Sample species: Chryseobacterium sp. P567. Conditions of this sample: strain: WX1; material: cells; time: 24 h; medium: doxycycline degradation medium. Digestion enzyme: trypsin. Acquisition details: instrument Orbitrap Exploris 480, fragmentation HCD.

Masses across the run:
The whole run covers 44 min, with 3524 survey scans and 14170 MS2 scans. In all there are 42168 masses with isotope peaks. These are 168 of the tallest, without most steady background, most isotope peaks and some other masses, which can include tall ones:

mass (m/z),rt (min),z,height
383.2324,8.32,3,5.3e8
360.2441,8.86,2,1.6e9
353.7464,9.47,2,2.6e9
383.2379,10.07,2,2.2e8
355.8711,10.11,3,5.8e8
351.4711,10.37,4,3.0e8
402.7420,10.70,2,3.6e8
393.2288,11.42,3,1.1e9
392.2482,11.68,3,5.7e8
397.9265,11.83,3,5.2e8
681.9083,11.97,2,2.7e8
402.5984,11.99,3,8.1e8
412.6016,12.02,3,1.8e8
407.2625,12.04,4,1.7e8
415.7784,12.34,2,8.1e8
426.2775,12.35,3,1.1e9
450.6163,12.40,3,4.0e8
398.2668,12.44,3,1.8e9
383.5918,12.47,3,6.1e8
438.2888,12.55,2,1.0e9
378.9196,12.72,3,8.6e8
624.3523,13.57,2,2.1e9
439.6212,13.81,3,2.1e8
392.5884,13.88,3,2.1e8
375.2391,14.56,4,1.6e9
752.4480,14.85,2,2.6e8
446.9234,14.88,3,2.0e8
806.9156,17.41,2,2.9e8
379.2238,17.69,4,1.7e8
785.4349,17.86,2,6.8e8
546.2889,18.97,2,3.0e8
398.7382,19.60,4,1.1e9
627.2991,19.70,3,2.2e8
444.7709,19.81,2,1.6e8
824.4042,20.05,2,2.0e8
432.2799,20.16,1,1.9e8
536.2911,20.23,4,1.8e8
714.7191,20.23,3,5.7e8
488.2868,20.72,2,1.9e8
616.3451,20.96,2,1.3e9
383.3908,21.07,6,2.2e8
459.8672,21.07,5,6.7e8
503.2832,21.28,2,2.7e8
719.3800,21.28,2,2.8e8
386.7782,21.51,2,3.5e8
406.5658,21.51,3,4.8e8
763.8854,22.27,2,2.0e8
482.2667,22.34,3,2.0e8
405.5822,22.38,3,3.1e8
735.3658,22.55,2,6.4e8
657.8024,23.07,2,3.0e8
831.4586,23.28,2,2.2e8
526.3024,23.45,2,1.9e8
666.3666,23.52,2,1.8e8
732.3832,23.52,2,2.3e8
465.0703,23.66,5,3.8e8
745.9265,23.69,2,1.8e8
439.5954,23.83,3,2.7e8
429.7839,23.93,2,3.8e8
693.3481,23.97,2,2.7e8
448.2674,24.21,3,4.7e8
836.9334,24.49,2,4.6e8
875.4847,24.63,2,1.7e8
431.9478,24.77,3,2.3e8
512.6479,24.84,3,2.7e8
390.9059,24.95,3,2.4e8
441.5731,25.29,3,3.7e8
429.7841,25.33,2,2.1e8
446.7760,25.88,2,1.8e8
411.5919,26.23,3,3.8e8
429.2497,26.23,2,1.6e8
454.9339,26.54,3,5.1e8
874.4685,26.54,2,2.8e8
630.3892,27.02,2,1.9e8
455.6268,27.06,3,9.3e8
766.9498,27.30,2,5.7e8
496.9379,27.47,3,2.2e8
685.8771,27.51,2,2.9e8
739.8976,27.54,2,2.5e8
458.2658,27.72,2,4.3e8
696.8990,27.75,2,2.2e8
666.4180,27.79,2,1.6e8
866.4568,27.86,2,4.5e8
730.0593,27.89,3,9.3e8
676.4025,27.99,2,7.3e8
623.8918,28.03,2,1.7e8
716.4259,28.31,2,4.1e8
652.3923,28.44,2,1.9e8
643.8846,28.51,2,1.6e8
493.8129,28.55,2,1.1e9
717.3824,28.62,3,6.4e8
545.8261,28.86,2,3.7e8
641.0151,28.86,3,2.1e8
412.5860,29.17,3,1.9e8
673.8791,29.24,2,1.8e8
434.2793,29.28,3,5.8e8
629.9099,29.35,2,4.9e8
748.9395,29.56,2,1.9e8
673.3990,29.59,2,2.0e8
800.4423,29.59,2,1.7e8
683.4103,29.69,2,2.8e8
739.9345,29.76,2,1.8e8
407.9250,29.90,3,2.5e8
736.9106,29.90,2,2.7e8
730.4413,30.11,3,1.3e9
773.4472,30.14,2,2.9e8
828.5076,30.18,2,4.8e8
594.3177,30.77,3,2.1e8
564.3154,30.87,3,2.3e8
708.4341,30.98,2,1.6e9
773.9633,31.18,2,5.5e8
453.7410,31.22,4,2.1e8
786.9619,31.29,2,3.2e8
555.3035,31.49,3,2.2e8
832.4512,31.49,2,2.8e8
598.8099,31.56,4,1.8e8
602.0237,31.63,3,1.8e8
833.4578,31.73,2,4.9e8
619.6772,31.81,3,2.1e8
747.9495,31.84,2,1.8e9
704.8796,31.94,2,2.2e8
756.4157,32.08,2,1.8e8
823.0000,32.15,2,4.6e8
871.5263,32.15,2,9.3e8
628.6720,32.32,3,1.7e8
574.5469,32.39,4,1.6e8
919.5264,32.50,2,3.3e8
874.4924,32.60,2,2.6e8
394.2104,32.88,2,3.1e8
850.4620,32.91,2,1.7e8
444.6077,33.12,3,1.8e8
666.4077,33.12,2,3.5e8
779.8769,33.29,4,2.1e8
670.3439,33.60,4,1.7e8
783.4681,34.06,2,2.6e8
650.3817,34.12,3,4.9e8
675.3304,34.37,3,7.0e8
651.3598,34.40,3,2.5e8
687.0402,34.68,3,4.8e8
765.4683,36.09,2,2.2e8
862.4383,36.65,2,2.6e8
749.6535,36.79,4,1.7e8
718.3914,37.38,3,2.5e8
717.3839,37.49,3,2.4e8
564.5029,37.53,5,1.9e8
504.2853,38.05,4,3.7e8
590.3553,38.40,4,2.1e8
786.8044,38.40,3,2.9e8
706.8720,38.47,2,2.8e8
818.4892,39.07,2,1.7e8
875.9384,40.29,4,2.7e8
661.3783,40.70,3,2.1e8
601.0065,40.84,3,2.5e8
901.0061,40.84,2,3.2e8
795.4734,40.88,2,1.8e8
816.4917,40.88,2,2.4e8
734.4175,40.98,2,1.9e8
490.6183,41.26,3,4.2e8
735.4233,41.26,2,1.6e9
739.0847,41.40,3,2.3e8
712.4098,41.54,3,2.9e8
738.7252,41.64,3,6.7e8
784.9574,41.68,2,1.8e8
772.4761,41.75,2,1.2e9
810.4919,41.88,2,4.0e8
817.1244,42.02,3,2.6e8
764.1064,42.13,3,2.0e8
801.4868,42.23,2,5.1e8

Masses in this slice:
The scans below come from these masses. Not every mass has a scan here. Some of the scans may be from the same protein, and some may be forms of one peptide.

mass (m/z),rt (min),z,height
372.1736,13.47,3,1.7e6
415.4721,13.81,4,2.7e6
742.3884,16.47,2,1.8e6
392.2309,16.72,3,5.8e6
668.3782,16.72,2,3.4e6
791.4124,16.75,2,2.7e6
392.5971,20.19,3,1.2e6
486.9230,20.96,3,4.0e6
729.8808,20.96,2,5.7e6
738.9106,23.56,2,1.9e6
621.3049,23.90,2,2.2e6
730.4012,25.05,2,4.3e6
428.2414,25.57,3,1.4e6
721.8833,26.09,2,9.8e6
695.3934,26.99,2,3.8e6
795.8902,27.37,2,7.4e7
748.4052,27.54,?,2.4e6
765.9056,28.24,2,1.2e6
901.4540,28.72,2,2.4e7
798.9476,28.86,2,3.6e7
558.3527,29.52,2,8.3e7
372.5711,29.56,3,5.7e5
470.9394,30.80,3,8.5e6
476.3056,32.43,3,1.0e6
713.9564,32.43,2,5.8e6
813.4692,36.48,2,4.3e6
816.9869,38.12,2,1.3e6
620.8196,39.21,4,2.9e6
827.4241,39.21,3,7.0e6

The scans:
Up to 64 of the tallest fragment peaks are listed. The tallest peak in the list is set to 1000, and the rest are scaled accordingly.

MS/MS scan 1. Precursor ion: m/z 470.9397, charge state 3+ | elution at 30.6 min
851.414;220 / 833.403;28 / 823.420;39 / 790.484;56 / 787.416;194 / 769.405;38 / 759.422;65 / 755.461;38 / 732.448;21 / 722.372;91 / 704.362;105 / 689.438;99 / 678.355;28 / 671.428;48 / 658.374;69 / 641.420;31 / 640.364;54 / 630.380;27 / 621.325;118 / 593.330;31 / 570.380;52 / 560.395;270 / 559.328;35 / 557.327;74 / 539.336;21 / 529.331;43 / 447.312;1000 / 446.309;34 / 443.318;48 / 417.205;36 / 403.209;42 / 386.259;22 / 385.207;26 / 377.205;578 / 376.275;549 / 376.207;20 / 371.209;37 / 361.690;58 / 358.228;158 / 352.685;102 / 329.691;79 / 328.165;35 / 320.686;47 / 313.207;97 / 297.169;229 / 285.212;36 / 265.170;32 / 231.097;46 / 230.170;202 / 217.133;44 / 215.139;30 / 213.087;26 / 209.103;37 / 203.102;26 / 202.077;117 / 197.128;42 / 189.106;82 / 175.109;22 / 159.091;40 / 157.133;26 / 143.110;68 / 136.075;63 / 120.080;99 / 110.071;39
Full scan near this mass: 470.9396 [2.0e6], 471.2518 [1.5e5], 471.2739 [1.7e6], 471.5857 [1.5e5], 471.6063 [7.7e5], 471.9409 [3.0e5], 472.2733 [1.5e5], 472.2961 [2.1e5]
Assignments:
* 376.28 = y1
* 447.31 = y2
* 560.40 = y3
* 689.44 = y4
* 790.48 = y5
* 377.21 = b1
* 621.33 = b3
* 722.37 = b4
* 851.41 = b5
* 671.43 = y4-H2O
* 557.33 = b3-CH4SO
* 658.37 = b4-CH4SO
* 704.36 = b4-H2O
* 787.42 = b5-CH4SO
* 833.40 = b5-H2O
* 593.33 = a3
* 823.42 = a5
* 203.10 = internal-TE-CO
* 213.09 = internal-TE-H2O
* 231.10 = internal-TE
* 120.08 = imm F
* 230.17 = tag ion
Top hit: [TMT6plex]-M[Oxidation]PFTEIAK[TMT6plex]
Est. probability: 99%
Protein: AsnC family transcriptional regulator (EU348_15220, A0A411DQ01, Chryseobacterium indologenes)

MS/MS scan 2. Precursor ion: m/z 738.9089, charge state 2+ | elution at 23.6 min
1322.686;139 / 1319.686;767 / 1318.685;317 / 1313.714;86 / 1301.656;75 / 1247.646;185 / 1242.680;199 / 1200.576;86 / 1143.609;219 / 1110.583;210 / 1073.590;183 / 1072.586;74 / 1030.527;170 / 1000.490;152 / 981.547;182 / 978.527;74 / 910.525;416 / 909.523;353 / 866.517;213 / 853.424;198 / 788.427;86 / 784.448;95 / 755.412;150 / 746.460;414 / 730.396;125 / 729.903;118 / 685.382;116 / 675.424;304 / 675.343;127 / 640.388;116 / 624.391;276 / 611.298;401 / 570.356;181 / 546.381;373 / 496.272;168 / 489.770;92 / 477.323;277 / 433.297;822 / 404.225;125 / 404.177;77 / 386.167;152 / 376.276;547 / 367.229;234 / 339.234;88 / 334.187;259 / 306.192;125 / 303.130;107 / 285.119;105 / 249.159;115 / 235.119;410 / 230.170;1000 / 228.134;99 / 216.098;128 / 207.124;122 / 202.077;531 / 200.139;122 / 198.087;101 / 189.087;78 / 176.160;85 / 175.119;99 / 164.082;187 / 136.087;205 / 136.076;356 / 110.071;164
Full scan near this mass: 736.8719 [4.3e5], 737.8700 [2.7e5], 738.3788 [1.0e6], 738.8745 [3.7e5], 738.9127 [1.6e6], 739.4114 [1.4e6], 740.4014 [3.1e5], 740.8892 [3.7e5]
Assignments:
* 376.28 = y1
* 477.32 = y2
* 624.39 = y3
* 866.52 = y5
* 981.55 = y6
* 1110.58 = y7
* 367.23 = b1
* 496.27 = b2
* 611.30 = b3
* 853.42 = b5
* 1000.49 = b6
* 339.23 = a1
* 729.90 = precursor-H2O++
* 730.40 = precursor-NH3++
* 110.07 = imm H
* 230.17 = tag ion
Top hit: [TMT6plex]-HEN[Deamidated]EIFTK[TMT6plex]
Est. probability: 99%
Protein: DNA-binding protein (AOB46_18945, A0A0N0ZV13, Chryseobacterium indologenes)

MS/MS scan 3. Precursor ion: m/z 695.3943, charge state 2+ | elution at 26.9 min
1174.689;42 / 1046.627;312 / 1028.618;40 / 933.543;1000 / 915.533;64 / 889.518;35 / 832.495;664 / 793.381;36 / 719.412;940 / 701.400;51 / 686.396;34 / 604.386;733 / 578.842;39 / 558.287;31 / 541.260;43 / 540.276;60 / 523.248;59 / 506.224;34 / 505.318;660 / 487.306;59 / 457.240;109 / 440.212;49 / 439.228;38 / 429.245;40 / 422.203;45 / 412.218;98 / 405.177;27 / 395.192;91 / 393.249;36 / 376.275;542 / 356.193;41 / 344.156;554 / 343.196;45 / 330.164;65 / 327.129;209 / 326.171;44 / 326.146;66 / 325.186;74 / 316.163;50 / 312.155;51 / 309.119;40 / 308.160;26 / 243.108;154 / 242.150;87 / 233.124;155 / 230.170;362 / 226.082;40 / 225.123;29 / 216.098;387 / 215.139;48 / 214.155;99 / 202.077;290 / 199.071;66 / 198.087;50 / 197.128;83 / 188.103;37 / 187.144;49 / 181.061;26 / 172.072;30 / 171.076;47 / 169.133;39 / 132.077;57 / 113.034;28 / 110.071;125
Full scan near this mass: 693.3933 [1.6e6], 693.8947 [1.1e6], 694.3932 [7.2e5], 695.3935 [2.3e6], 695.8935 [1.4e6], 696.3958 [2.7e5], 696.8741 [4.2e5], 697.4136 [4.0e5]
Assignments:
* 376.28 = y1
* 505.32 = y2
* 604.39 = y3
* 719.41 = y4
* 832.50 = y5
* 933.54 = y6
* 1046.63 = y7
* 1174.69 = y8
* 216.10 = b2
* 344.16 = b3
* 457.24 = b4
* 558.29 = b5
* 487.31 = y2-H2O
* 701.40 = y4-H2O
* 915.53 = y6-H2O
* 1028.62 = y7-H2O
* 578.84 = y8-H2O++
* 198.09 = b2-H2O
* 199.07 = b2-NH3
* 326.15 = b3-H2O
* 327.13 = b3-NH3
* 439.23 = b4-H2O
* 440.21 = b4-NH3
* 540.28 = b5-H2O
* 541.26 = b5-NH3
* 188.10 = a2
* 316.16 = a3
* 429.25 = a4
* 187.14 = internal-LT-CO
* 197.13 = internal-LT-H2O
* 214.16 = internal-QL-CO
* 215.14 = internal-LT
* 242.15 = internal-QL
* 243.11 = internal-NQ
* 312.16 = internal-TLD-H2O
* 325.19 = internal-QLT-H2O
* 330.16 = internal-TLD
* 343.20 = internal-QLT
* 356.19 = internal-NQL
* 230.17 = tag ion
Top hit: TNQLTLDVEK[TMT6plex]
Est. probability: 99%
Protein: Efflux RND transporter permease subunit (EU348_15835, A0A411DQD1, Chryseobacterium indologenes)

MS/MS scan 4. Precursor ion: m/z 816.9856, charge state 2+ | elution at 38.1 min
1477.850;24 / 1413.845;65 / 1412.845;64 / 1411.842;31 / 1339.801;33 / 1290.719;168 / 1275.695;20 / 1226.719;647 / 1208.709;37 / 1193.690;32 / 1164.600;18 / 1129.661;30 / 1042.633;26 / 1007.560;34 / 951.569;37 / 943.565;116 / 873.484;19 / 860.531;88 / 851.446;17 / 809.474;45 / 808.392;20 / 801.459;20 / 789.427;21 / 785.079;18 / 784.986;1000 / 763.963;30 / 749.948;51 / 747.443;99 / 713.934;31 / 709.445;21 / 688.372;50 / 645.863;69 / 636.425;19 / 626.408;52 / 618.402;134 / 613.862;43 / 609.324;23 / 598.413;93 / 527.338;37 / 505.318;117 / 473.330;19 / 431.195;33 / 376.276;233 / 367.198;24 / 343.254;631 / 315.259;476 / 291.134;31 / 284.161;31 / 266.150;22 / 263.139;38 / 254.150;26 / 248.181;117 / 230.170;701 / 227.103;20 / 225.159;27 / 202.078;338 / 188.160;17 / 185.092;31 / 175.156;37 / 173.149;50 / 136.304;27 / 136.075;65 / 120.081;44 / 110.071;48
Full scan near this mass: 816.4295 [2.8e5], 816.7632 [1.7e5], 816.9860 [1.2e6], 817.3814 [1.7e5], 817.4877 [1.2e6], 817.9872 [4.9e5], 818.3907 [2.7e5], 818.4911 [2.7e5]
Assignments:
* 376.28 = y1
* 505.32 = y2
* 618.40 = y3
* 747.44 = y4
* 860.53 = y5
* 1007.56 = y6
* 1290.72 = y9
* 645.86 = y9++
* 343.25 = b1
* 527.34 = b3
* 626.41 = b4
* 943.57 = y6-CH4SO
* 1042.63 = y7-CH4SO
* 1129.66 = y8-CH4SO
* 1226.72 = y9-CH4SO
* 613.86 = y9-CH4SO++
* 709.45 = b5-CH4SO
* 951.57 = b7-CH4SO
* 1193.69 = b9-CH4SO
* 315.26 = a1
* 598.41 = a4
* 784.99 = precursor-CH4SO++
* 266.15 = internal-PSV-H2O
* 284.16 = internal-PSV
* 431.20 = internal-PSVM[Oxidation]
* 230.17 = tag ion
Top hit: [TMT6plex]-IPSVM[Oxidation]LELEK[TMT6plex]
Est. probability: 99%
Protein: Phosphoribosylformylglycinamidine cyclo-ligase (purM, A0A411DLZ8, Chryseobacterium indologenes)

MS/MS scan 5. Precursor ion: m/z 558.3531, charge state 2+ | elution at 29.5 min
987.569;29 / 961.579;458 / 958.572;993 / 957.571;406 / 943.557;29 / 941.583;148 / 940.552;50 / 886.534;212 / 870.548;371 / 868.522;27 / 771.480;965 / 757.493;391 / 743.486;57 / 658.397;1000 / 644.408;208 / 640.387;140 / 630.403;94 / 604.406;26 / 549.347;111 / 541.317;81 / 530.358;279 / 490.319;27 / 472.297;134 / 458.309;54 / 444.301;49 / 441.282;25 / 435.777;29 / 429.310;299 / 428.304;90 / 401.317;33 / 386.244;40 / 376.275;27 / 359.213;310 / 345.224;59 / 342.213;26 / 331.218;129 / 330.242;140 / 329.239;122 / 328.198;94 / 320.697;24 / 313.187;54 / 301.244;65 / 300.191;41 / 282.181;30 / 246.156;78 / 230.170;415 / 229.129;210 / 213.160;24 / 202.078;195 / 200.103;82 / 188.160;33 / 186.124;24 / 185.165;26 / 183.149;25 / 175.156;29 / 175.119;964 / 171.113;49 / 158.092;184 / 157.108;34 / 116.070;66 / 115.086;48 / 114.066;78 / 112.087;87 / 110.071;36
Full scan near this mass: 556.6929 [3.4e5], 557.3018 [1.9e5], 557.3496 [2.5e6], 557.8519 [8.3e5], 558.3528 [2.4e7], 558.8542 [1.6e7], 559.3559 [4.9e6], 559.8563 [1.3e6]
Assignments:
* 175.12 = y1
* 246.16 = y2
* 345.22 = y3
* 458.31 = y4
* 644.41 = y6
* 757.49 = y7
* 359.21 = b1
* 472.30 = b2
* 658.40 = b4
* 771.48 = b5
* 870.55 = b6
* 941.58 = b7
* 157.11 = y1-H2O
* 158.09 = y1-NH3
* 229.13 = y2-NH3
* 328.20 = y3-NH3
* 441.28 = y4-NH3
* 541.32 = b3-H2O
* 640.39 = b4-H2O
* 331.22 = a1
* 444.30 = a2
* 630.40 = a4
* 743.49 = a5
* 549.35 = precursor-H2O++
* 171.11 = internal-VA
* 185.17 = internal-VI-CO
* 213.16 = internal-VI
* 282.18 = internal-LSV-H2O
* 300.19 = internal-LSV
* 112.09 = imm R-NH3
* 230.17 = tag ion
Top hit: [TMT6plex]-ELSVIVAR
Est. probability: 90%
Protein: N5-carboxyaminoimidazole ribonucleotide synthase (purK, A0A411DIV0, Chryseobacterium indologenes)

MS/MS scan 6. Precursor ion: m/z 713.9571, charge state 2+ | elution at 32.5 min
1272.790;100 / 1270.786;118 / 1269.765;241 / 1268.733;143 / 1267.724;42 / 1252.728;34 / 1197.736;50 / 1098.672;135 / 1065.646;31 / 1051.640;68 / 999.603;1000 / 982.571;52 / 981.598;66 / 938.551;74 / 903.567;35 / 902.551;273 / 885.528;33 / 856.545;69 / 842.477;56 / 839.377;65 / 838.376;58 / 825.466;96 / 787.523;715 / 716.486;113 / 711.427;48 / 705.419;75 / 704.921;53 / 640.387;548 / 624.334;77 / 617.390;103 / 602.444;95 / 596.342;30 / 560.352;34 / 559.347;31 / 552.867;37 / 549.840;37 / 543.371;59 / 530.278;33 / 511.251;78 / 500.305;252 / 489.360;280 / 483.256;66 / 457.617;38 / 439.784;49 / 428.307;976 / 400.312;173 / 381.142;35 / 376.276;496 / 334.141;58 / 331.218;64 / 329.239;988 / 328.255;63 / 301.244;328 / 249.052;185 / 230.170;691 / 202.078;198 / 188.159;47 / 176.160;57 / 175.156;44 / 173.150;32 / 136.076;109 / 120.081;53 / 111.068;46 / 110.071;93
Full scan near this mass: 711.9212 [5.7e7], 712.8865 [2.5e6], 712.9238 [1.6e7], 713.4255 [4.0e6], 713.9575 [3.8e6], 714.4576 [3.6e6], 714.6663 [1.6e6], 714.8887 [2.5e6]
Assignments:
* 376.28 = y1
* 489.36 = y2
* 602.44 = y3
* 716.49 = y4
* 787.52 = y5
* 902.55 = y6
* 999.60 = y7
* 500.31 = y7++
* 1098.67 = y8
* 549.84 = y8++
* 329.24 = b1
* 428.31 = b2
* 640.39 = b4
* 711.43 = b5
* 825.47 = b6
* 938.55 = b7
* 1051.64 = b8
* 885.53 = y6-NH3
* 982.57 = y7-NH3
* 301.24 = a1
* 400.31 = a2
* 511.25 = internal-PN[Deamidated]ANI
* 624.33 = internal-PN[Deamidated]ANII
* 230.17 = tag ion
Top hit: [TMT6plex]-VVPN[Deamidated]ANIIK[TMT6plex]
Est. probability: 99%
Protein: N5-carboxyaminoimidazole ribonucleotide synthase (purK, A0A411DIV0, Chryseobacterium indologenes)

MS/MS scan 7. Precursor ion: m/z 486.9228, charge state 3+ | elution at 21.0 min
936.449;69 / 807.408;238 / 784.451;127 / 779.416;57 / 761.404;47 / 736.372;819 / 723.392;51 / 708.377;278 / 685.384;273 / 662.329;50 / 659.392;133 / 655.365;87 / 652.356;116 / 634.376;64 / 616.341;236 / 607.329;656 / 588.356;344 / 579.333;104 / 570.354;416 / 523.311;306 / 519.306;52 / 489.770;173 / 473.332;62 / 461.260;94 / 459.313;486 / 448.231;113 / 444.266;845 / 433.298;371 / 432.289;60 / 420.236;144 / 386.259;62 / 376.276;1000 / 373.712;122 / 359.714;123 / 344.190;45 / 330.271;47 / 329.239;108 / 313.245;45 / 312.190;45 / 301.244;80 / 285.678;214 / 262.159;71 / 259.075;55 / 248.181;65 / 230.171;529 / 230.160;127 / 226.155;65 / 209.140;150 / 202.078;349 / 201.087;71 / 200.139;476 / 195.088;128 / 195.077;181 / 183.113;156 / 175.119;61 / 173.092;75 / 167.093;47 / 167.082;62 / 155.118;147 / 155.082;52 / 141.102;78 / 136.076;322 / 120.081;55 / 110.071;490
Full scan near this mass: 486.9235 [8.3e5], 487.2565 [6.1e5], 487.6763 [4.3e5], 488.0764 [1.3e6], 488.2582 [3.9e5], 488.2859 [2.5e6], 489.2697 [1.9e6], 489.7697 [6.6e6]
Assignments:
* 376.28 = y1
* 523.31 = y2
* 262.16 = y2++
* 652.36 = y3
* 723.39 = y4
* 329.24 = b1
* 444.27 = b2
* 607.33 = b3
* 736.37 = b4
* 807.41 = b5
* 936.45 = b6
* 459.31 = y2-CH4SO
* 230.16 = y2-CH4SO++
* 588.36 = y3-CH4SO
* 659.39 = y4-CH4SO
* 301.24 = a1
* 579.33 = a3
* 708.38 = a4
* 779.42 = a5
* 136.08 = imm Y
* 230.17 = tag ion
Top hit: [TMT6plex]-VDYEAEM[Oxidation]K[TMT6plex]
Est. probability: 99%
Protein: Efflux RND transporter permease subunit (EU348_15835, A0A411DQD1, Chryseobacterium indologenes)

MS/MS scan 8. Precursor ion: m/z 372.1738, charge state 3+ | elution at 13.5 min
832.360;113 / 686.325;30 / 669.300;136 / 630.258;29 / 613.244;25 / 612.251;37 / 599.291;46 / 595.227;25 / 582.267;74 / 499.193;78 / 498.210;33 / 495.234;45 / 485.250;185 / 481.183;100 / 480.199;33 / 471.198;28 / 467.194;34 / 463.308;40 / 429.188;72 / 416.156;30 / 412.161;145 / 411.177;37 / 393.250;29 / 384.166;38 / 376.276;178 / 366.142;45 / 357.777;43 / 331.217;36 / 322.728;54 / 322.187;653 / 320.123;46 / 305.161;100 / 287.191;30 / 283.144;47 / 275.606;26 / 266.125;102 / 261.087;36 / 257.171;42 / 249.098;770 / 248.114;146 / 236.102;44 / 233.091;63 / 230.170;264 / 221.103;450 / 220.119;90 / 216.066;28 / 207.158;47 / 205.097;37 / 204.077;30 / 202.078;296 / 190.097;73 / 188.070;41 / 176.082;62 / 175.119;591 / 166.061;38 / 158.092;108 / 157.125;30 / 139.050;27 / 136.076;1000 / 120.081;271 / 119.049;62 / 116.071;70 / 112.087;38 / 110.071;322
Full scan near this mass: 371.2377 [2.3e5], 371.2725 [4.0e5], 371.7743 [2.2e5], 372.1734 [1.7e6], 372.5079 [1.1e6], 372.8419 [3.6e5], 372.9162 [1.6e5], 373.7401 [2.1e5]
Assignments:
* 175.12 = y1
* 322.19 = y2
* 485.25 = y3
* 599.29 = y4
* 686.33 = y5
* 266.13 = b2
* 429.19 = b3
* 630.26 = b5
* 158.09 = y1-NH3
* 305.16 = y2-NH3
* 582.27 = y4-NH3
* 669.30 = y5-NH3
* 832.36 = y6-NH3
* 248.11 = b2-H2O
* 249.10 = b2-NH3
* 411.18 = b3-H2O
* 412.16 = b3-NH3
* 498.21 = b4-H2O
* 499.19 = b4-NH3
* 612.25 = b5-H2O
* 110.07 = imm H
* 112.09 = imm R-NH3
* 120.08 = imm F
* 136.08 = imm Y
Top hit: QHYSNYFR
Est. probability: 99%
Protein: tRNA-dihydrouridine synthase (dusB, A0AAD0Z0H3, Chryseobacterium indologenes)

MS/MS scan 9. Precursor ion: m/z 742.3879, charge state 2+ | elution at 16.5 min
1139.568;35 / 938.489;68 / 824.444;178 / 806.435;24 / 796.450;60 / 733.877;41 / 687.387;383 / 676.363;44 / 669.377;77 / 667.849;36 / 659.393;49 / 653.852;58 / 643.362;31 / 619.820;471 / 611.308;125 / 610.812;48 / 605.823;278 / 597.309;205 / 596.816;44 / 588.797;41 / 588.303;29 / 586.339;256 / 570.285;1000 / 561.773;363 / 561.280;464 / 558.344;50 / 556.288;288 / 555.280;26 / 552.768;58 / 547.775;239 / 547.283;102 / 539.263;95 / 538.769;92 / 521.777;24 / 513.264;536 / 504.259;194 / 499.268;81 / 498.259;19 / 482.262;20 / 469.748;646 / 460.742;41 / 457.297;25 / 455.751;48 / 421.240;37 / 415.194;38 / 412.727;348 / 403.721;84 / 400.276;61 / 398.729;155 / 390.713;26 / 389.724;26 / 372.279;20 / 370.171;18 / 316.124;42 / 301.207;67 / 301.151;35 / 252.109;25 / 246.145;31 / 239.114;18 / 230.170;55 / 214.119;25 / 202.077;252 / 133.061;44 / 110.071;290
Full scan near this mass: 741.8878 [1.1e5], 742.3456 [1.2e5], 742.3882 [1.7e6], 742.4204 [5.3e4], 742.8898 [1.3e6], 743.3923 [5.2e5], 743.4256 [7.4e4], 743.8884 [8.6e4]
Assignments:
* 133.06 = y1
* 246.15 = y2
* 301.21 = b1
* 400.28 = b2
* 457.30 = b3
* 586.34 = b4
* 687.39 = b5
* 824.44 = b6
* 412.73 = b6++
* 938.49 = b7
* 469.75 = b7++
* 513.26 = b8++
* 1139.57 = b9
* 570.29 = b9++
* 619.82 = b10++
* 676.36 = b11++
* 669.38 = b5-H2O
* 806.44 = b6-H2O
* 403.72 = b6-H2O++
* 460.74 = b7-H2O++
* 504.26 = b8-H2O++
* 561.28 = b9-H2O++
* 561.77 = b9-NH3++
* 610.81 = b10-H2O++
* 611.31 = b10-NH3++
* 667.85 = b11-NH3++
* 372.28 = a2
* 558.34 = a4
* 659.39 = a5
* 796.45 = a6
* 733.88 = precursor-NH3++
* 214.12 = internal-NV
* 239.11 = internal-TH
* 252.11 = internal-HN
* 301.15 = internal-SNV
* 316.12 = internal-NSN
* 415.19 = internal-NSNV
* 110.07 = imm H
* 230.17 = tag ion
Top hit: [TMT6plex]-AVGETHNSNVLN
Est. probability: 99%
Protein: Phosphoribosylformylglycinamidine cyclo-ligase (purM, A0A411DLZ8, Chryseobacterium indologenes)

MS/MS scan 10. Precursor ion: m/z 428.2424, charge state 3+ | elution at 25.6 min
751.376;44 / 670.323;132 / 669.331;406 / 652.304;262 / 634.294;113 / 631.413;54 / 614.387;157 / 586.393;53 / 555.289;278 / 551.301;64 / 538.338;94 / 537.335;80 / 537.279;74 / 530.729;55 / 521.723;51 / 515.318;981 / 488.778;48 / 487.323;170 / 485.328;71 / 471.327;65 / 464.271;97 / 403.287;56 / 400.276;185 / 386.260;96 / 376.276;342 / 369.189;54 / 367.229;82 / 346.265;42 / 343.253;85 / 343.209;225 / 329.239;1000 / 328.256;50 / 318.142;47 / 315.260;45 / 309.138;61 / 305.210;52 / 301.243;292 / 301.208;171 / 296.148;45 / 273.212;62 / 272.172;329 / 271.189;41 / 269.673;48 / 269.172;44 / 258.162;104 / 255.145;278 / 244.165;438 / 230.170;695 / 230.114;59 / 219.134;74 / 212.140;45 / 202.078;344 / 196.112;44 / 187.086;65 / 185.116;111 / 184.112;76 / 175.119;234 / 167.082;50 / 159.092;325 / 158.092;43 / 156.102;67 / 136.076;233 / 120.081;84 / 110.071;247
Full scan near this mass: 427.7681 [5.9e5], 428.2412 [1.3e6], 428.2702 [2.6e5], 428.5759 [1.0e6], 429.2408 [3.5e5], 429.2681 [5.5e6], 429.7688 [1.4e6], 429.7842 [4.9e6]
Assignments:
* 175.12 = y1
* 272.17 = y2
* 343.21 = y3
* 555.29 = y5
* 669.33 = y6
* 329.24 = b1
* 515.32 = b2
* 614.39 = b3
* 158.09 = y1-NH3
* 255.15 = y2-NH3
* 537.28 = y5-H2O
* 652.30 = y6-NH3
* 751.38 = y7-NH3
* 301.24 = a1
* 487.32 = a2
* 586.39 = a3
* 159.09 = imm W
* 230.17 = tag ion
Top hit: [TMT6plex]-VWVNET[Dehydrated]APR
Est. probability: 65%
Could also be: [TMT6plex]-VWVNE[Dehydrated]TAPR [25%]
Too few site-determining ions to place the modification firmly.
Protein: N5-carboxyaminoimidazole ribonucleotide synthase (purK, A0A411DIV0, Chryseobacterium indologenes)

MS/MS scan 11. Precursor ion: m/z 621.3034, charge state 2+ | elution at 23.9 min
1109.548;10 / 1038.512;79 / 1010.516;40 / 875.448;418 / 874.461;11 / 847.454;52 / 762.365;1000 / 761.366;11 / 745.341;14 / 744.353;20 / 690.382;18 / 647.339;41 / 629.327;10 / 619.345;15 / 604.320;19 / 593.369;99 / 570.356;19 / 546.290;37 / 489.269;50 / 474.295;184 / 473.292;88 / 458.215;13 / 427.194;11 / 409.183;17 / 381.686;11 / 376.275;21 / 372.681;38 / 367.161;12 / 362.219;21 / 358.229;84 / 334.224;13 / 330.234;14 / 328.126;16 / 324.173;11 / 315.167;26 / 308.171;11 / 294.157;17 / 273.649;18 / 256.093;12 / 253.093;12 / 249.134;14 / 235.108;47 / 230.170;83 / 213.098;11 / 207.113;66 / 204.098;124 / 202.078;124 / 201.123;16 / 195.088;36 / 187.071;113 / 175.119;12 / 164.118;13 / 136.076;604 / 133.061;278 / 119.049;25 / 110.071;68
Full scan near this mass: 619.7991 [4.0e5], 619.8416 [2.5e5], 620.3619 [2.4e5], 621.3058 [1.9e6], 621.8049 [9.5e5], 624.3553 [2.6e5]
Assignments:
* 133.06 = y1
* 204.10 = y2
* 367.16 = y3
* 358.23 = b1
* 489.27 = b2
* 546.29 = b3
* 647.34 = b4
* 762.37 = b5
* 875.45 = b6
* 1038.51 = b7
* 1109.55 = b8
* 187.07 = y2-NH3
* 629.33 = b4-H2O
* 744.35 = b5-H2O
* 745.34 = b5-NH3
* 330.23 = a1
* 619.35 = a4
* 847.45 = a6
* 1010.52 = a7
* 207.11 = internal-YA-CO
* 235.11 = internal-YA
* 136.08 = imm Y
* 230.17 = tag ion
Top hit: [TMT6plex]-QMGTDIYAN
Est. probability: 99%
Protein: Type III pantothenate kinase (coaX, A0A411DRJ1, Chryseobacterium indologenes)

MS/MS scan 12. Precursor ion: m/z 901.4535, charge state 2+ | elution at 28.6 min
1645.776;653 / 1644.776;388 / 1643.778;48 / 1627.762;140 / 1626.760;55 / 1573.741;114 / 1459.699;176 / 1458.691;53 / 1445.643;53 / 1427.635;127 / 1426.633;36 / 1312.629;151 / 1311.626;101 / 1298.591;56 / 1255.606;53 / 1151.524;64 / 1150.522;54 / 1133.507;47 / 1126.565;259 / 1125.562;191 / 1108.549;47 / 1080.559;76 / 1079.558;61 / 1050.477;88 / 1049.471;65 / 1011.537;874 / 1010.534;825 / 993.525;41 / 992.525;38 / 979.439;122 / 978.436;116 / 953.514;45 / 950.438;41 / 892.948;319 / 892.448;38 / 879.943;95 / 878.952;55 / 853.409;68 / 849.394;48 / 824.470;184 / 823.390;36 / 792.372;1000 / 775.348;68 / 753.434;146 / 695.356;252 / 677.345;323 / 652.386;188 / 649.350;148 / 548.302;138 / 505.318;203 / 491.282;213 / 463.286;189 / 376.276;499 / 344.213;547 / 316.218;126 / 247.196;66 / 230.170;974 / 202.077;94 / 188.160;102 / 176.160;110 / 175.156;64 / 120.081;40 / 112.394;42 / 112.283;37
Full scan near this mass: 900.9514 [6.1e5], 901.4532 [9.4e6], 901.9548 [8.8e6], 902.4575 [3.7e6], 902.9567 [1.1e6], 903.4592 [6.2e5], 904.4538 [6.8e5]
Assignments:
* 376.28 = y1
* 505.32 = y2
* 652.39 = y3
* 753.43 = y4
* 824.47 = y5
* 953.51 = y6
* 1010.53 = y7
* 1125.56 = y8
* 1311.63 = y10
* 1458.69 = y11
* 344.21 = b1
* 491.28 = b2
* 548.30 = b3
* 677.35 = b4
* 792.37 = b5
* 849.39 = b6
* 978.44 = b7
* 1049.47 = b8
* 1150.52 = b9
* 1426.63 = b11
* 992.53 = y7-H2O
* 775.35 = b5-NH3
* 316.22 = a1
* 463.29 = a2
* 649.35 = a4
* 950.44 = a7
* 892.45 = precursor-H2O++
* 892.95 = precursor-NH3++
* 120.08 = imm F
* 230.17 = tag ion
* 979.44 = b7 13C
* 993.53 = y7-H2O 13C
* 1011.54 = y7 13C
* 1126.57 = y8 13C
* 1151.52 = b9 13C
* 1312.63 = y10 13C
Top hit: [TMT6plex]-NFGEN[Deamidated]GEATFEK[TMT6plex]
Est. probability: 99%
Protein: DNA-binding protein (AOB46_18945, A0A0N0ZV13, Chryseobacterium indologenes)

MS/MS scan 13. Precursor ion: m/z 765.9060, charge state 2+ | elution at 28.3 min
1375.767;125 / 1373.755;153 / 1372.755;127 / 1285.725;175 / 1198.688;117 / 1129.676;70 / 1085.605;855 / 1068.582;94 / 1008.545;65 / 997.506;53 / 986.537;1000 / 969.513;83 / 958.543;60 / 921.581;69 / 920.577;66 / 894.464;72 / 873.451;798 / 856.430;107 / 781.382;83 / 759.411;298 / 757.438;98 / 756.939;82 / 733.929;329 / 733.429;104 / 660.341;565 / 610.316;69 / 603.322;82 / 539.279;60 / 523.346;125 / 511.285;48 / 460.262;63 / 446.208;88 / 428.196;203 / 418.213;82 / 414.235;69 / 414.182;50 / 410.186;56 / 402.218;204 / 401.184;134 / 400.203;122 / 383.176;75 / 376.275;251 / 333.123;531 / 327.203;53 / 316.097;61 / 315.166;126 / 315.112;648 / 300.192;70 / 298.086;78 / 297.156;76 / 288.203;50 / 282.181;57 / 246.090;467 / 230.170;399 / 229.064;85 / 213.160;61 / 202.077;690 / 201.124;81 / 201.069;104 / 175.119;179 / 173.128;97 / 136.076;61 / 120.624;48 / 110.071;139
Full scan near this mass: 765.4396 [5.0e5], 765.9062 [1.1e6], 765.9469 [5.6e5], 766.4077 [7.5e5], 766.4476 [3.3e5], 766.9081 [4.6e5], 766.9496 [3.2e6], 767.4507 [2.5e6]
Assignments:
* 175.12 = y1
* 288.20 = y2
* 603.32 = y5
* 660.34 = y6
* 759.41 = y7
* 873.45 = y8
* 986.54 = y9
* 1085.61 = y10
* 1198.69 = y11
* 1285.73 = y12
* 246.09 = b2
* 333.12 = b3
* 446.21 = b4
* 856.43 = y8-NH3
* 969.51 = y9-NH3
* 1068.58 = y10-NH3
* 229.06 = b2-NH3
* 315.11 = b3-H2O
* 316.10 = b3-NH3
* 428.20 = b4-H2O
* 418.21 = a4
* 173.13 = internal-SI-CO
* 201.12 = internal-SI
* 213.16 = internal-IV
* 282.18 = internal-SIV-H2O
* 297.16 = internal-NSI-H2O
* 300.19 = internal-SIV
* 315.17 = internal-NSI
* 327.20 = internal-VIN
* 414.24 = internal-NSIV
Top hit: MNSIVINVGNSNIR
Est. probability: 99%
Protein: Type III pantothenate kinase (coaX, A0A411DRJ1, Chryseobacterium indologenes)

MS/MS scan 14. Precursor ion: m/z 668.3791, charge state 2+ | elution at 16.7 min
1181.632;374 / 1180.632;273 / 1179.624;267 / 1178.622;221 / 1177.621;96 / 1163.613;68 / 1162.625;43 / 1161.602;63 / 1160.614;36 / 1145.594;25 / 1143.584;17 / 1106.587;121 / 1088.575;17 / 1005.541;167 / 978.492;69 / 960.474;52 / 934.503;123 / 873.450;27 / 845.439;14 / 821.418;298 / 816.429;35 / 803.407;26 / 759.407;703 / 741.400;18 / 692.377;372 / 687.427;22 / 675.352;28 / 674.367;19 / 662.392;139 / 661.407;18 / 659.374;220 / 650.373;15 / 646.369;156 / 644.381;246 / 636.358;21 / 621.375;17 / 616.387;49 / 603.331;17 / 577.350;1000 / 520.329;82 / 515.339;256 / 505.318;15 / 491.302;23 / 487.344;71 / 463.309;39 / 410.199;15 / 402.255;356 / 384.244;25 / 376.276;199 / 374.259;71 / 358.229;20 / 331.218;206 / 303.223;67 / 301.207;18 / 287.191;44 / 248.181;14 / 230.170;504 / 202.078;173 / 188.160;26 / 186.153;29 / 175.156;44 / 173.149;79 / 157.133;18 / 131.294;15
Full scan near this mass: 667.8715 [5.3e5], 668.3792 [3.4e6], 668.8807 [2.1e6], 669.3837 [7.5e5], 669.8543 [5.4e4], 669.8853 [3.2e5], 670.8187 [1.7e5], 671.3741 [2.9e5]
Assignments:
* 376.28 = y1
* 463.31 = y2
* 520.33 = y3
* 577.35 = y4
* 692.38 = y5
* 821.42 = y6
* 934.50 = y7
* 1005.54 = y8
* 331.22 = b1
* 402.26 = b2
* 515.34 = b3
* 644.38 = b4
* 759.41 = b5
* 816.43 = b6
* 873.45 = b7
* 960.47 = b8
* 674.37 = y5-H2O
* 675.35 = y5-NH3
* 803.41 = y6-H2O
* 384.24 = b2-H2O
* 741.40 = b5-H2O
* 303.22 = a1
* 374.26 = a2
* 487.34 = a3
* 616.39 = a4
* 659.37 = precursor-H2O++
* 230.17 = tag ion
Top hit: [TMT6plex]-TAIEN[Deamidated]GGSK[TMT6plex]
Est. probability: 50%
Could also be: [TMT6plex]-TALEN[Deamidated]GGSK[TMT6plex] [50%]
I/L variants: identical fragment masses.
Protein: Glyoxalase/bleomycin resistance/extradiol dioxygenase family protein (EU348_09750, A0A411DMD9, Chryseobacterium indologenes)

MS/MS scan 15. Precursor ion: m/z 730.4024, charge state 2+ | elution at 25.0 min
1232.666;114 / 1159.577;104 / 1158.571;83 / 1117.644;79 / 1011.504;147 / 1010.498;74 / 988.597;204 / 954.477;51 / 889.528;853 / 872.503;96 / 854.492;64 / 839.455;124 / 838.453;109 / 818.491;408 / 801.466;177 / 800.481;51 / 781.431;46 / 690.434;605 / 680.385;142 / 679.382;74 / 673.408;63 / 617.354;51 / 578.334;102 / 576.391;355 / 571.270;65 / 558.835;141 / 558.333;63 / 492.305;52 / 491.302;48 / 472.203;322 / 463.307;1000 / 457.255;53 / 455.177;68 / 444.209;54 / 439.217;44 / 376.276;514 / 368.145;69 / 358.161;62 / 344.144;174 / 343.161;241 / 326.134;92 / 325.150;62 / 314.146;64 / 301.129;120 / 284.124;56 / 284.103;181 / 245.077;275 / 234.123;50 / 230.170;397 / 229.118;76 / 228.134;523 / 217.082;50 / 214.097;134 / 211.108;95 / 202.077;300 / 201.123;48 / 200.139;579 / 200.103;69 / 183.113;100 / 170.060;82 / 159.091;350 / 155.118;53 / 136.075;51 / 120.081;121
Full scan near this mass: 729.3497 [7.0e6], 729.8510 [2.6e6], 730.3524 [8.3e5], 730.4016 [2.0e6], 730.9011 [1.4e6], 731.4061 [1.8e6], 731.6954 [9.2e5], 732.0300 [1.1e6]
Assignments:
* 376.28 = y1
* 463.31 = y2
* 576.39 = y3
* 690.43 = y4
* 818.49 = y5
* 889.53 = y6
* 988.60 = y7
* 1117.64 = y8
* 1232.67 = y9
* 228.13 = b2
* 343.16 = b3
* 472.20 = b4
* 571.27 = b5
* 673.41 = y4-NH3
* 800.48 = y5-H2O
* 801.47 = y5-NH3
* 872.50 = y6-NH3
* 211.11 = b2-NH3
* 325.15 = b3-H2O
* 326.13 = b3-NH3
* 455.18 = b4-NH3
* 200.14 = a2
* 444.21 = a4
* 183.11 = internal-IS-H2O
* 200.10 = internal-AQ
* 201.12 = internal-IS
* 217.08 = internal-DE-CO
* 229.12 = internal-LD
* 245.08 = internal-DE
* 314.15 = internal-AQN
* 344.14 = internal-DEV
* 358.16 = internal-LDE
* 230.17 = tag ion
Top hit: NLDEVAQNISK[TMT6plex]
Est. probability: 99%
Protein: Glucosidase (EU348_11910, A0A411DNE7, Chryseobacterium indologenes)

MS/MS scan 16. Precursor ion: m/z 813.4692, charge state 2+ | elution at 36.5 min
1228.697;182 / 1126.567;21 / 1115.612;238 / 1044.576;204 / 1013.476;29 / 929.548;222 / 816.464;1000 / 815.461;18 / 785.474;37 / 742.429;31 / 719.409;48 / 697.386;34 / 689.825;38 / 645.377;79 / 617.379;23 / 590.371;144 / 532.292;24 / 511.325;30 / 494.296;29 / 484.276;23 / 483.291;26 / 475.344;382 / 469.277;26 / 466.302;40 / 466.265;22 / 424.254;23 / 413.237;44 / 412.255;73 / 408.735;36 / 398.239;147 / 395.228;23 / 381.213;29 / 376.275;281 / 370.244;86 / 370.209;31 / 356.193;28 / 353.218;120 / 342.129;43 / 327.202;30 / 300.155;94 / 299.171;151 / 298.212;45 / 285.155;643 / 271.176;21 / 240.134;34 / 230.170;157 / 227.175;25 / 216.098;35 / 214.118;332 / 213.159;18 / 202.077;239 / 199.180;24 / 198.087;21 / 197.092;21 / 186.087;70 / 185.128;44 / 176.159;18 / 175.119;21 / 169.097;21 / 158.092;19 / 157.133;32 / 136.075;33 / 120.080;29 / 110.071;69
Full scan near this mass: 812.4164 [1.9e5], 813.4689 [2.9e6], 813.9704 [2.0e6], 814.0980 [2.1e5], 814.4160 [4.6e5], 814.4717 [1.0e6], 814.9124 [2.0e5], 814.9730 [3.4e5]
Assignments:
* 376.28 = y1
* 475.34 = y2
* 590.37 = y3
* 719.41 = y4
* 816.46 = y5
* 929.55 = y6
* 1044.58 = y7
* 1115.61 = y8
* 1228.70 = y9
* 214.12 = b2
* 285.16 = b3
* 398.24 = b4
* 511.33 = b5
* 697.39 = b7
* 197.09 = b2-NH3
* 381.21 = b4-NH3
* 494.30 = b5-NH3
* 370.24 = a4
* 157.13 = internal-AI-CO
* 158.09 = internal-NA-CO
* 185.13 = internal-AI
* 186.09 = internal-NA
* 199.18 = internal-IL-CO
* 227.18 = internal-IL
* 298.21 = internal-AIL
* 299.17 = internal-NAI
* 300.16 = internal-LAD
* 342.13 = internal-PED
* 412.26 = internal-NAIL
* 413.24 = internal-ILAD
* 230.17 = tag ion
Top hit: VNAILADLPEDVK[TMT6plex]
Est. probability: 99%
Protein: Efflux RND transporter permease subunit (EU348_15835, A0A411DQD1, Chryseobacterium indologenes)

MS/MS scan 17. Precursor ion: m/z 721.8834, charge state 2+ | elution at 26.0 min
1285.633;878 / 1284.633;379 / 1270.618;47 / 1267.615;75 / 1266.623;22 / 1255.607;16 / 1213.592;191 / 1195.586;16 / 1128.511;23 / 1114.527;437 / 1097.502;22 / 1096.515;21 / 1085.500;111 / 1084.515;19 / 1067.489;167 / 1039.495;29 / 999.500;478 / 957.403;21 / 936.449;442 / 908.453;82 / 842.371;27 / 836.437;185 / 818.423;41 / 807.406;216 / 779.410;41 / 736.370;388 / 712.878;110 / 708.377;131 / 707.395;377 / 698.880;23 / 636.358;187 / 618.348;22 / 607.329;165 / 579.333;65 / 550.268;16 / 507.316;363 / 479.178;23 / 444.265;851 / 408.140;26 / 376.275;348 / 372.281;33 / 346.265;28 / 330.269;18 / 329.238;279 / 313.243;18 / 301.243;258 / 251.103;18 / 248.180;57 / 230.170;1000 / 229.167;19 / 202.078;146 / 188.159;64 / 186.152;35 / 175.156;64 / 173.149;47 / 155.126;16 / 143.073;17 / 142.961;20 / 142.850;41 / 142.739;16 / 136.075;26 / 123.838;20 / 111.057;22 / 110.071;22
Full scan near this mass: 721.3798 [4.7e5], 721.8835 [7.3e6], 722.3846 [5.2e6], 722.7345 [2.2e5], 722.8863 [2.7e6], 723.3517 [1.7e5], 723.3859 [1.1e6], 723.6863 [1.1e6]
Relative to scan 7, the neutral mass is about 15.99 Da lighter. Recurring here: that scan's b1, b2, b3, b4, b5, b6 and y1. Moved by the same mass: that scan's y2 to 507.32, y3 to 636.36, y4 to 707.40.
Assignments:
* 376.28 = y1
* 507.32 = y2
* 636.36 = y3
* 707.40 = y4
* 836.44 = y5
* 999.50 = y6
* 1114.53 = y7
* 329.24 = b1
* 444.27 = b2
* 607.33 = b3
* 736.37 = b4
* 807.41 = b5
* 936.45 = b6
* 1067.49 = b7
* 618.35 = y3-H2O
* 818.42 = y5-H2O
* 1096.52 = y7-H2O
* 1097.50 = y7-NH3
* 301.24 = a1
* 579.33 = a3
* 708.38 = a4
* 779.41 = a5
* 908.45 = a6
* 1039.50 = a7
* 712.88 = precursor-H2O++
* 408.14 = internal-DYE
* 479.18 = internal-DYEA
* 136.08 = imm Y
* 230.17 = tag ion
Top hit: [TMT6plex]-VDYEAEMK[TMT6plex]
Est. probability: 99%
Protein: Efflux RND transporter permease subunit (EU348_15835, A0A411DQD1, Chryseobacterium indologenes)

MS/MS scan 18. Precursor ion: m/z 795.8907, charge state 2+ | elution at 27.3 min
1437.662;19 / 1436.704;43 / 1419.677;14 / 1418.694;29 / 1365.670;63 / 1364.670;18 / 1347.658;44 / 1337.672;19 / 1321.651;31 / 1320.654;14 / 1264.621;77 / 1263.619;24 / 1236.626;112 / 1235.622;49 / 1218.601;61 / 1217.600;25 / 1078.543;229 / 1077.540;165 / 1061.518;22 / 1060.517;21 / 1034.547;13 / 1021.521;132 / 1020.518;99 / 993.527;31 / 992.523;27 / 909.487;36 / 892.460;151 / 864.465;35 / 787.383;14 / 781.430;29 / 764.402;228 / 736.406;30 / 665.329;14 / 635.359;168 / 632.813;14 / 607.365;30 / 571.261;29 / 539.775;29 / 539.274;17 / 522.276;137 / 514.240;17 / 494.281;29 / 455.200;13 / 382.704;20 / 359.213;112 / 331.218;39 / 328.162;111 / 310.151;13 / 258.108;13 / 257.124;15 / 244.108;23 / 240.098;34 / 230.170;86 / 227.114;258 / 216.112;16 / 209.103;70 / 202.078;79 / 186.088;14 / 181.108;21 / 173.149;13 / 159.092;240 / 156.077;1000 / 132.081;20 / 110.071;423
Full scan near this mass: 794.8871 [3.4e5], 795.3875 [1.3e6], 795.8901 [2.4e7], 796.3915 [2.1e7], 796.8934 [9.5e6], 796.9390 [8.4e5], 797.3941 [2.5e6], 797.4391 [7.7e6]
Assignments:
* 156.08 = y1
* 227.11 = y2
* 328.16 = y3
* 514.24 = y4
* 571.26 = y5
* 359.21 = b1
* 522.28 = b2
* 635.36 = b3
* 764.40 = b4
* 892.46 = b5
* 1020.52 = b6
* 1077.54 = b7
* 1263.62 = b8
* 1364.67 = b9
* 209.10 = y2-H2O
* 310.15 = y3-H2O
* 1060.52 = b7-NH3
* 331.22 = a1
* 494.28 = a2
* 607.37 = a3
* 736.41 = a4
* 864.47 = a5
* 992.52 = a6
* 1235.62 = a8
* 787.38 = precursor-NH3++
* 186.09 = internal-QG
* 216.11 = internal-GW-CO
* 240.10 = internal-EQ-H2O
* 244.11 = internal-GW
* 257.12 = internal-QQ
* 258.11 = internal-EQ
* 110.07 = imm H
* 159.09 = imm W
* 230.17 = tag ion
* 993.53 = a6 13C
* 1061.52 = b7-NH3 13C
Top hit: [TMT6plex]-EYLEQQGWTAH
Est. probability: 99%
Protein: Type 1 glutamine amidotransferase (EU348_09865, A0A411DM82, Chryseobacterium indologenes)

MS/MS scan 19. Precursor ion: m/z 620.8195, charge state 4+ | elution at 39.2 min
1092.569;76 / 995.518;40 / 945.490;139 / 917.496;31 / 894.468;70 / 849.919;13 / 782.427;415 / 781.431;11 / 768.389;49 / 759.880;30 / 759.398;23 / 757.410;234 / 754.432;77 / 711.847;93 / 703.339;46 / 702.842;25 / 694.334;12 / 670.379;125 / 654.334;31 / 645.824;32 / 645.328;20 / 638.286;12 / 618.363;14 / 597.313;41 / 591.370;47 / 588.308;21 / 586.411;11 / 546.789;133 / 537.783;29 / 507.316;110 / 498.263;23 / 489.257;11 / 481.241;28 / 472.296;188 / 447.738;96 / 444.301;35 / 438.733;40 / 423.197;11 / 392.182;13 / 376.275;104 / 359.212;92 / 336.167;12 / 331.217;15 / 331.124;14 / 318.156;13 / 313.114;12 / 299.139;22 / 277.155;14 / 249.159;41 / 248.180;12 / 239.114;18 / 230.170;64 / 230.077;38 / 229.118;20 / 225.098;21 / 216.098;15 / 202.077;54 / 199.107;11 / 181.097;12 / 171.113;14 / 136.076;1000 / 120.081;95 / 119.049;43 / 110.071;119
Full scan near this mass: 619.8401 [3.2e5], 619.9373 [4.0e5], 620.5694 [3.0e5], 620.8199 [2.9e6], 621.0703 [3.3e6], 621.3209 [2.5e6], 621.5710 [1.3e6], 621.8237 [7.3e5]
Assignments:
* 376.28 = y1
* 507.32 = y2
* 670.38 = y3
* 757.41 = y4
* 894.47 = y5
* 447.74 = y5++
* 995.52 = y6
* 498.26 = y6++
* 1092.57 = y7
* 546.79 = y7++
* 597.31 = y8++
* 654.33 = y9++
* 711.85 = y10++
* 768.39 = y11++
* 849.92 = y12++
* 359.21 = b1
* 472.30 = b2
* 782.43 = b4
* 945.49 = b5
* 438.73 = y5-H2O++
* 489.26 = y6-H2O++
* 537.78 = y7-H2O++
* 588.31 = y8-H2O++
* 645.33 = y9-H2O++
* 645.82 = y9-NH3++
* 702.84 = y10-H2O++
* 703.34 = y10-NH3++
* 759.88 = y11-NH3++
* 331.22 = a1
* 444.30 = a2
* 591.37 = a3
* 754.43 = a4
* 917.50 = a5
* 171.11 = internal-TP-CO
* 181.10 = internal-TP-H2O
* 199.11 = internal-TP
* 216.10 = internal-NT
* 225.10 = internal-HS
* 229.12 = internal-LD
* 230.08 = internal-DN
* 239.11 = internal-TH
* 249.16 = internal-YL-CO
* 277.16 = internal-YL
* 313.11 = internal-DNT-H2O
* 318.16 = internal-PTH-H2O
* 331.12 = internal-DNT
* 336.17 = internal-PTH
* 392.18 = internal-YLD
* 423.20 = internal-PTHS
* 110.07 = imm H
* 120.08 = imm F
* 136.08 = imm Y
* 230.17 = tag ion
Top hit: [TMT6plex]-EIFYYLDNTPTHSYMK[TMT6plex]
Est. probability: 85%
Could also be: [TMT6plex]-ELFYYLDNTPTHSYMK[TMT6plex] [15%]
I/L variants: identical fragment masses.
Protein: Glucosidase (EU348_11910, A0A411DNE7, Chryseobacterium indologenes)

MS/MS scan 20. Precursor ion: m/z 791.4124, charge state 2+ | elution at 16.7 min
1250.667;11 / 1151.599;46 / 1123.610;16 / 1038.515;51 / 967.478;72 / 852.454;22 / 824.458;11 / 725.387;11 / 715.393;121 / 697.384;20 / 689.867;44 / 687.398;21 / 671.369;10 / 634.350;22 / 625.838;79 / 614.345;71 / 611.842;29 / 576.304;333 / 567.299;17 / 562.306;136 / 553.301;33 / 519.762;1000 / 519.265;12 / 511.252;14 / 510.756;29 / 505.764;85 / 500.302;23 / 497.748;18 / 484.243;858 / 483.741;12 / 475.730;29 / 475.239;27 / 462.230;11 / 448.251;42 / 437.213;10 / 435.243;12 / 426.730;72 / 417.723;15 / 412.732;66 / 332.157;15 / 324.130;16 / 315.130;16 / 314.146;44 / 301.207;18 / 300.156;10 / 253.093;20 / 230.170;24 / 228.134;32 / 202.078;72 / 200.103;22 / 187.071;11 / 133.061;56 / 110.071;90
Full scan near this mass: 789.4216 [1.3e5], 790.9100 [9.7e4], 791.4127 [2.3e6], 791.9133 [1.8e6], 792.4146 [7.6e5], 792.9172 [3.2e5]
Assignments:
* 133.06 = y1
* 332.16 = y3
* 301.21 = b1
* 500.30 = b4
* 614.35 = b5
* 715.39 = b6
* 852.45 = b7
* 426.73 = b7++
* 967.48 = b8
* 484.24 = b8++
* 1038.52 = b9
* 519.76 = b9++
* 1151.60 = b10
* 576.30 = b10++
* 1250.67 = b11
* 625.84 = b11++
* 689.87 = b12++
* 725.39 = b13++
* 187.07 = y2-NH3
* 314.15 = y3-H2O
* 315.13 = y3-NH3
* 697.38 = b6-H2O
* 417.72 = b7-H2O++
* 475.24 = b8-H2O++
* 475.73 = b8-NH3++
* 510.76 = b9-H2O++
* 511.25 = b9-NH3++
* 567.30 = b10-H2O++
* 687.40 = a6
* 824.46 = a7
* 1123.61 = a10
* 200.10 = internal-QA
* 228.13 = internal-VQ
* 253.09 = internal-HD
* 300.16 = internal-DAL
* 324.13 = internal-HDA
* 437.21 = internal-HDAL
* 110.07 = imm H
* 230.17 = tag ion
Top hit: [TMT6plex]-AAGANTHDALVQAN
Est. probability: 99%
Protein: Efflux RND transporter permease subunit (EU348_15835, A0A411DQD1, Chryseobacterium indologenes)

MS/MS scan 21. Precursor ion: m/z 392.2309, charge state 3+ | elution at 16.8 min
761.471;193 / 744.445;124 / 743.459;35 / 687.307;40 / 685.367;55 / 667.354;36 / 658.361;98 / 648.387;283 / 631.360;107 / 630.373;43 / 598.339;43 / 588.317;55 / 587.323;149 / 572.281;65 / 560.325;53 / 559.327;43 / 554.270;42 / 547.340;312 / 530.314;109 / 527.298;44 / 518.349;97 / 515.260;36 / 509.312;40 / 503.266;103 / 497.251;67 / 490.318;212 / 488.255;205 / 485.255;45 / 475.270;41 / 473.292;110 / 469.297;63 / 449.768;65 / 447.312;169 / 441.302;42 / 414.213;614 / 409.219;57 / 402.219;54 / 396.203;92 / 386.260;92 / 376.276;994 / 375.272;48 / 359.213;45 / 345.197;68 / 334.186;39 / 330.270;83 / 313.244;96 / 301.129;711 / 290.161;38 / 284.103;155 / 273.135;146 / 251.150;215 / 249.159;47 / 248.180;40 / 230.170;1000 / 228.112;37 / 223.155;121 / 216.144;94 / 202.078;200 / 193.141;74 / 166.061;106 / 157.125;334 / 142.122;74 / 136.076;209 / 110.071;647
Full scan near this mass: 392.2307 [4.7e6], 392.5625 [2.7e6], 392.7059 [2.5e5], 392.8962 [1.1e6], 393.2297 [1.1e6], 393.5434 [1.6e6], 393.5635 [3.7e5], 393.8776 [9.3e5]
Assignments:
* 376.28 = y1
* 490.32 = y2
* 547.34 = y3
* 648.39 = y4
* 761.47 = y5
* 449.77 = y6++
* 414.21 = b3
* 527.30 = b4
* 685.37 = b6
* 473.29 = y2-NH3
* 530.31 = y3-NH3
* 630.37 = y4-H2O
* 631.36 = y4-NH3
* 743.46 = y5-H2O
* 744.45 = y5-NH3
* 396.20 = b3-H2O
* 667.35 = b6-H2O
* 249.16 = a2
* 223.16 = internal-HL-CO
* 251.15 = internal-HL
* 273.14 = internal-YH-CO
* 301.13 = internal-YH
* 409.22 = internal-HLTG
* 515.26 = internal-YHLT
* 110.07 = imm H
* 136.08 = imm Y
* 230.17 = tag ion
Top hit: LYHLTGNK[TMT6plex]
Est. probability: 99%
Protein: DUF255 domain-containing protein (EU348_04125, A0A411DJ40, Chryseobacterium indologenes)

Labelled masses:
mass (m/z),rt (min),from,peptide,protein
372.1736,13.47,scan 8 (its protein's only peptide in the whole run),QHYSNYFR,dusB (rests on one peptide)
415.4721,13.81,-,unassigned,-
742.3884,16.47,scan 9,[TMT6plex]-AVGETHNSNVLN,purM
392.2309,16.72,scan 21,LYHLTGNK[TMT6plex],DUF255 domain-containing protein (A0A411DJ40)
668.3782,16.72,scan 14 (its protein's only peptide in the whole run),[TMT6plex]-TAIEN[Deamidated]GGSK[TMT6plex] (I or L uncertain),Glyoxalase/bleomycin resistance/extradiol dioxygenase family protein (A0A411DMD9) (rests on one peptide)
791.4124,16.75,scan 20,[TMT6plex]-AAGANTHDALVQAN,Efflux RND transporter permease subunit (A0A411DQD1)
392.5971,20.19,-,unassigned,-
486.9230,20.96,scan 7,[TMT6plex]-VDYEAEM[Oxidation]K[TMT6plex],Efflux RND transporter permease subunit (A0A411DQD1)
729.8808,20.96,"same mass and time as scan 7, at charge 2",[TMT6plex]-VDYEAEM[Oxidation]K[TMT6plex],Efflux RND transporter permease subunit (A0A411DQD1)
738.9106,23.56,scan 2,[TMT6plex]-HEN[Deamidated]EIFTK[TMT6plex],DNA-binding protein (A0A0N0ZV13)
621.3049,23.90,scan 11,[TMT6plex]-QMGTDIYAN,coaX
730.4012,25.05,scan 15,NLDEVAQNISK[TMT6plex],Glucosidase (A0A411DNE7)
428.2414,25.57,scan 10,[TMT6plex]-VWVNET[Dehydrated]APR (site uncertain),purK
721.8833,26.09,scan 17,[TMT6plex]-VDYEAEMK[TMT6plex],Efflux RND transporter permease subunit (A0A411DQD1)
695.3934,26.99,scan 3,TNQLTLDVEK[TMT6plex],Efflux RND transporter permease subunit (A0A411DQD1)
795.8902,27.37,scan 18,[TMT6plex]-EYLEQQGWTAH,Type 1 glutamine amidotransferase (A0A411DM82)
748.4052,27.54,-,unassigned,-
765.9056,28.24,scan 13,MNSIVINVGNSNIR,coaX
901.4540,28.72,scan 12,[TMT6plex]-NFGEN[Deamidated]GEATFEK[TMT6plex],DNA-binding protein (A0A0N0ZV13)
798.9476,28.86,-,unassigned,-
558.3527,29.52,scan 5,[TMT6plex]-ELSVIVAR,purK
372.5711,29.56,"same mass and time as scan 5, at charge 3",[TMT6plex]-ELSVIVAR,purK
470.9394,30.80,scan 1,[TMT6plex]-M[Oxidation]PFTEIAK[TMT6plex],AsnC family transcriptional regulator (A0A411DQ01)
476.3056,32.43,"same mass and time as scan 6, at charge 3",[TMT6plex]-VVPN[Deamidated]ANIIK[TMT6plex],purK
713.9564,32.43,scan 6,[TMT6plex]-VVPN[Deamidated]ANIIK[TMT6plex],purK
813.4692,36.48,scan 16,VNAILADLPEDVK[TMT6plex],Efflux RND transporter permease subunit (A0A411DQD1)
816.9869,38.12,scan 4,[TMT6plex]-IPSVM[Oxidation]LELEK[TMT6plex],purM
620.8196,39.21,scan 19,[TMT6plex]-EIFYYLDNTPTHSYMK[TMT6plex],Glucosidase (A0A411DNE7)
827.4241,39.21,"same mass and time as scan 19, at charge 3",[TMT6plex]-EIFYYLDNTPTHSYMK[TMT6plex],Glucosidase (A0A411DNE7)

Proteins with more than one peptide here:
- Scans 2 and 12: 2 peptides of DNA-binding protein (AOB46_18945, A0A0N0ZV13, Chryseobacterium indologenes). These scans cover residues 8-15 and 46-57 of its 111 residues.
- Scans 3, 7, 16, 17 and 20: 4 peptides of Efflux RND transporter permease subunit (EU348_15835, A0A411DQD1, Chryseobacterium indologenes). These scans cover residues 112-124, 584-593, 948-961 and 1035-1042 of its 1062 residues.
- Scans 4 and 9: 2 peptides of Phosphoribosylformylglycinamidine cyclo-ligase (purM, A0A411DLZ8, Chryseobacterium indologenes). These scans cover residues 25-36 and 266-275 of its 330 residues.
- Scans 5, 6 and 10: 3 peptides of N5-carboxyaminoimidazole ribonucleotide synthase (purK, A0A411DIV0, Chryseobacterium indologenes). These scans cover residues 86-94, 174-181 and 250-258 of its 370 residues.
- Scans 11 and 13: 2 peptides of Type III pantothenate kinase (coaX, A0A411DRJ1, Chryseobacterium indologenes). These scans cover residues 1-14 and 103-111 of its 252 residues.
- Scans 15 and 19: 2 peptides of Glucosidase (EU348_11910, A0A411DNE7, Chryseobacterium indologenes). These scans cover residues 103-118 and 792-802 of its 871 residues.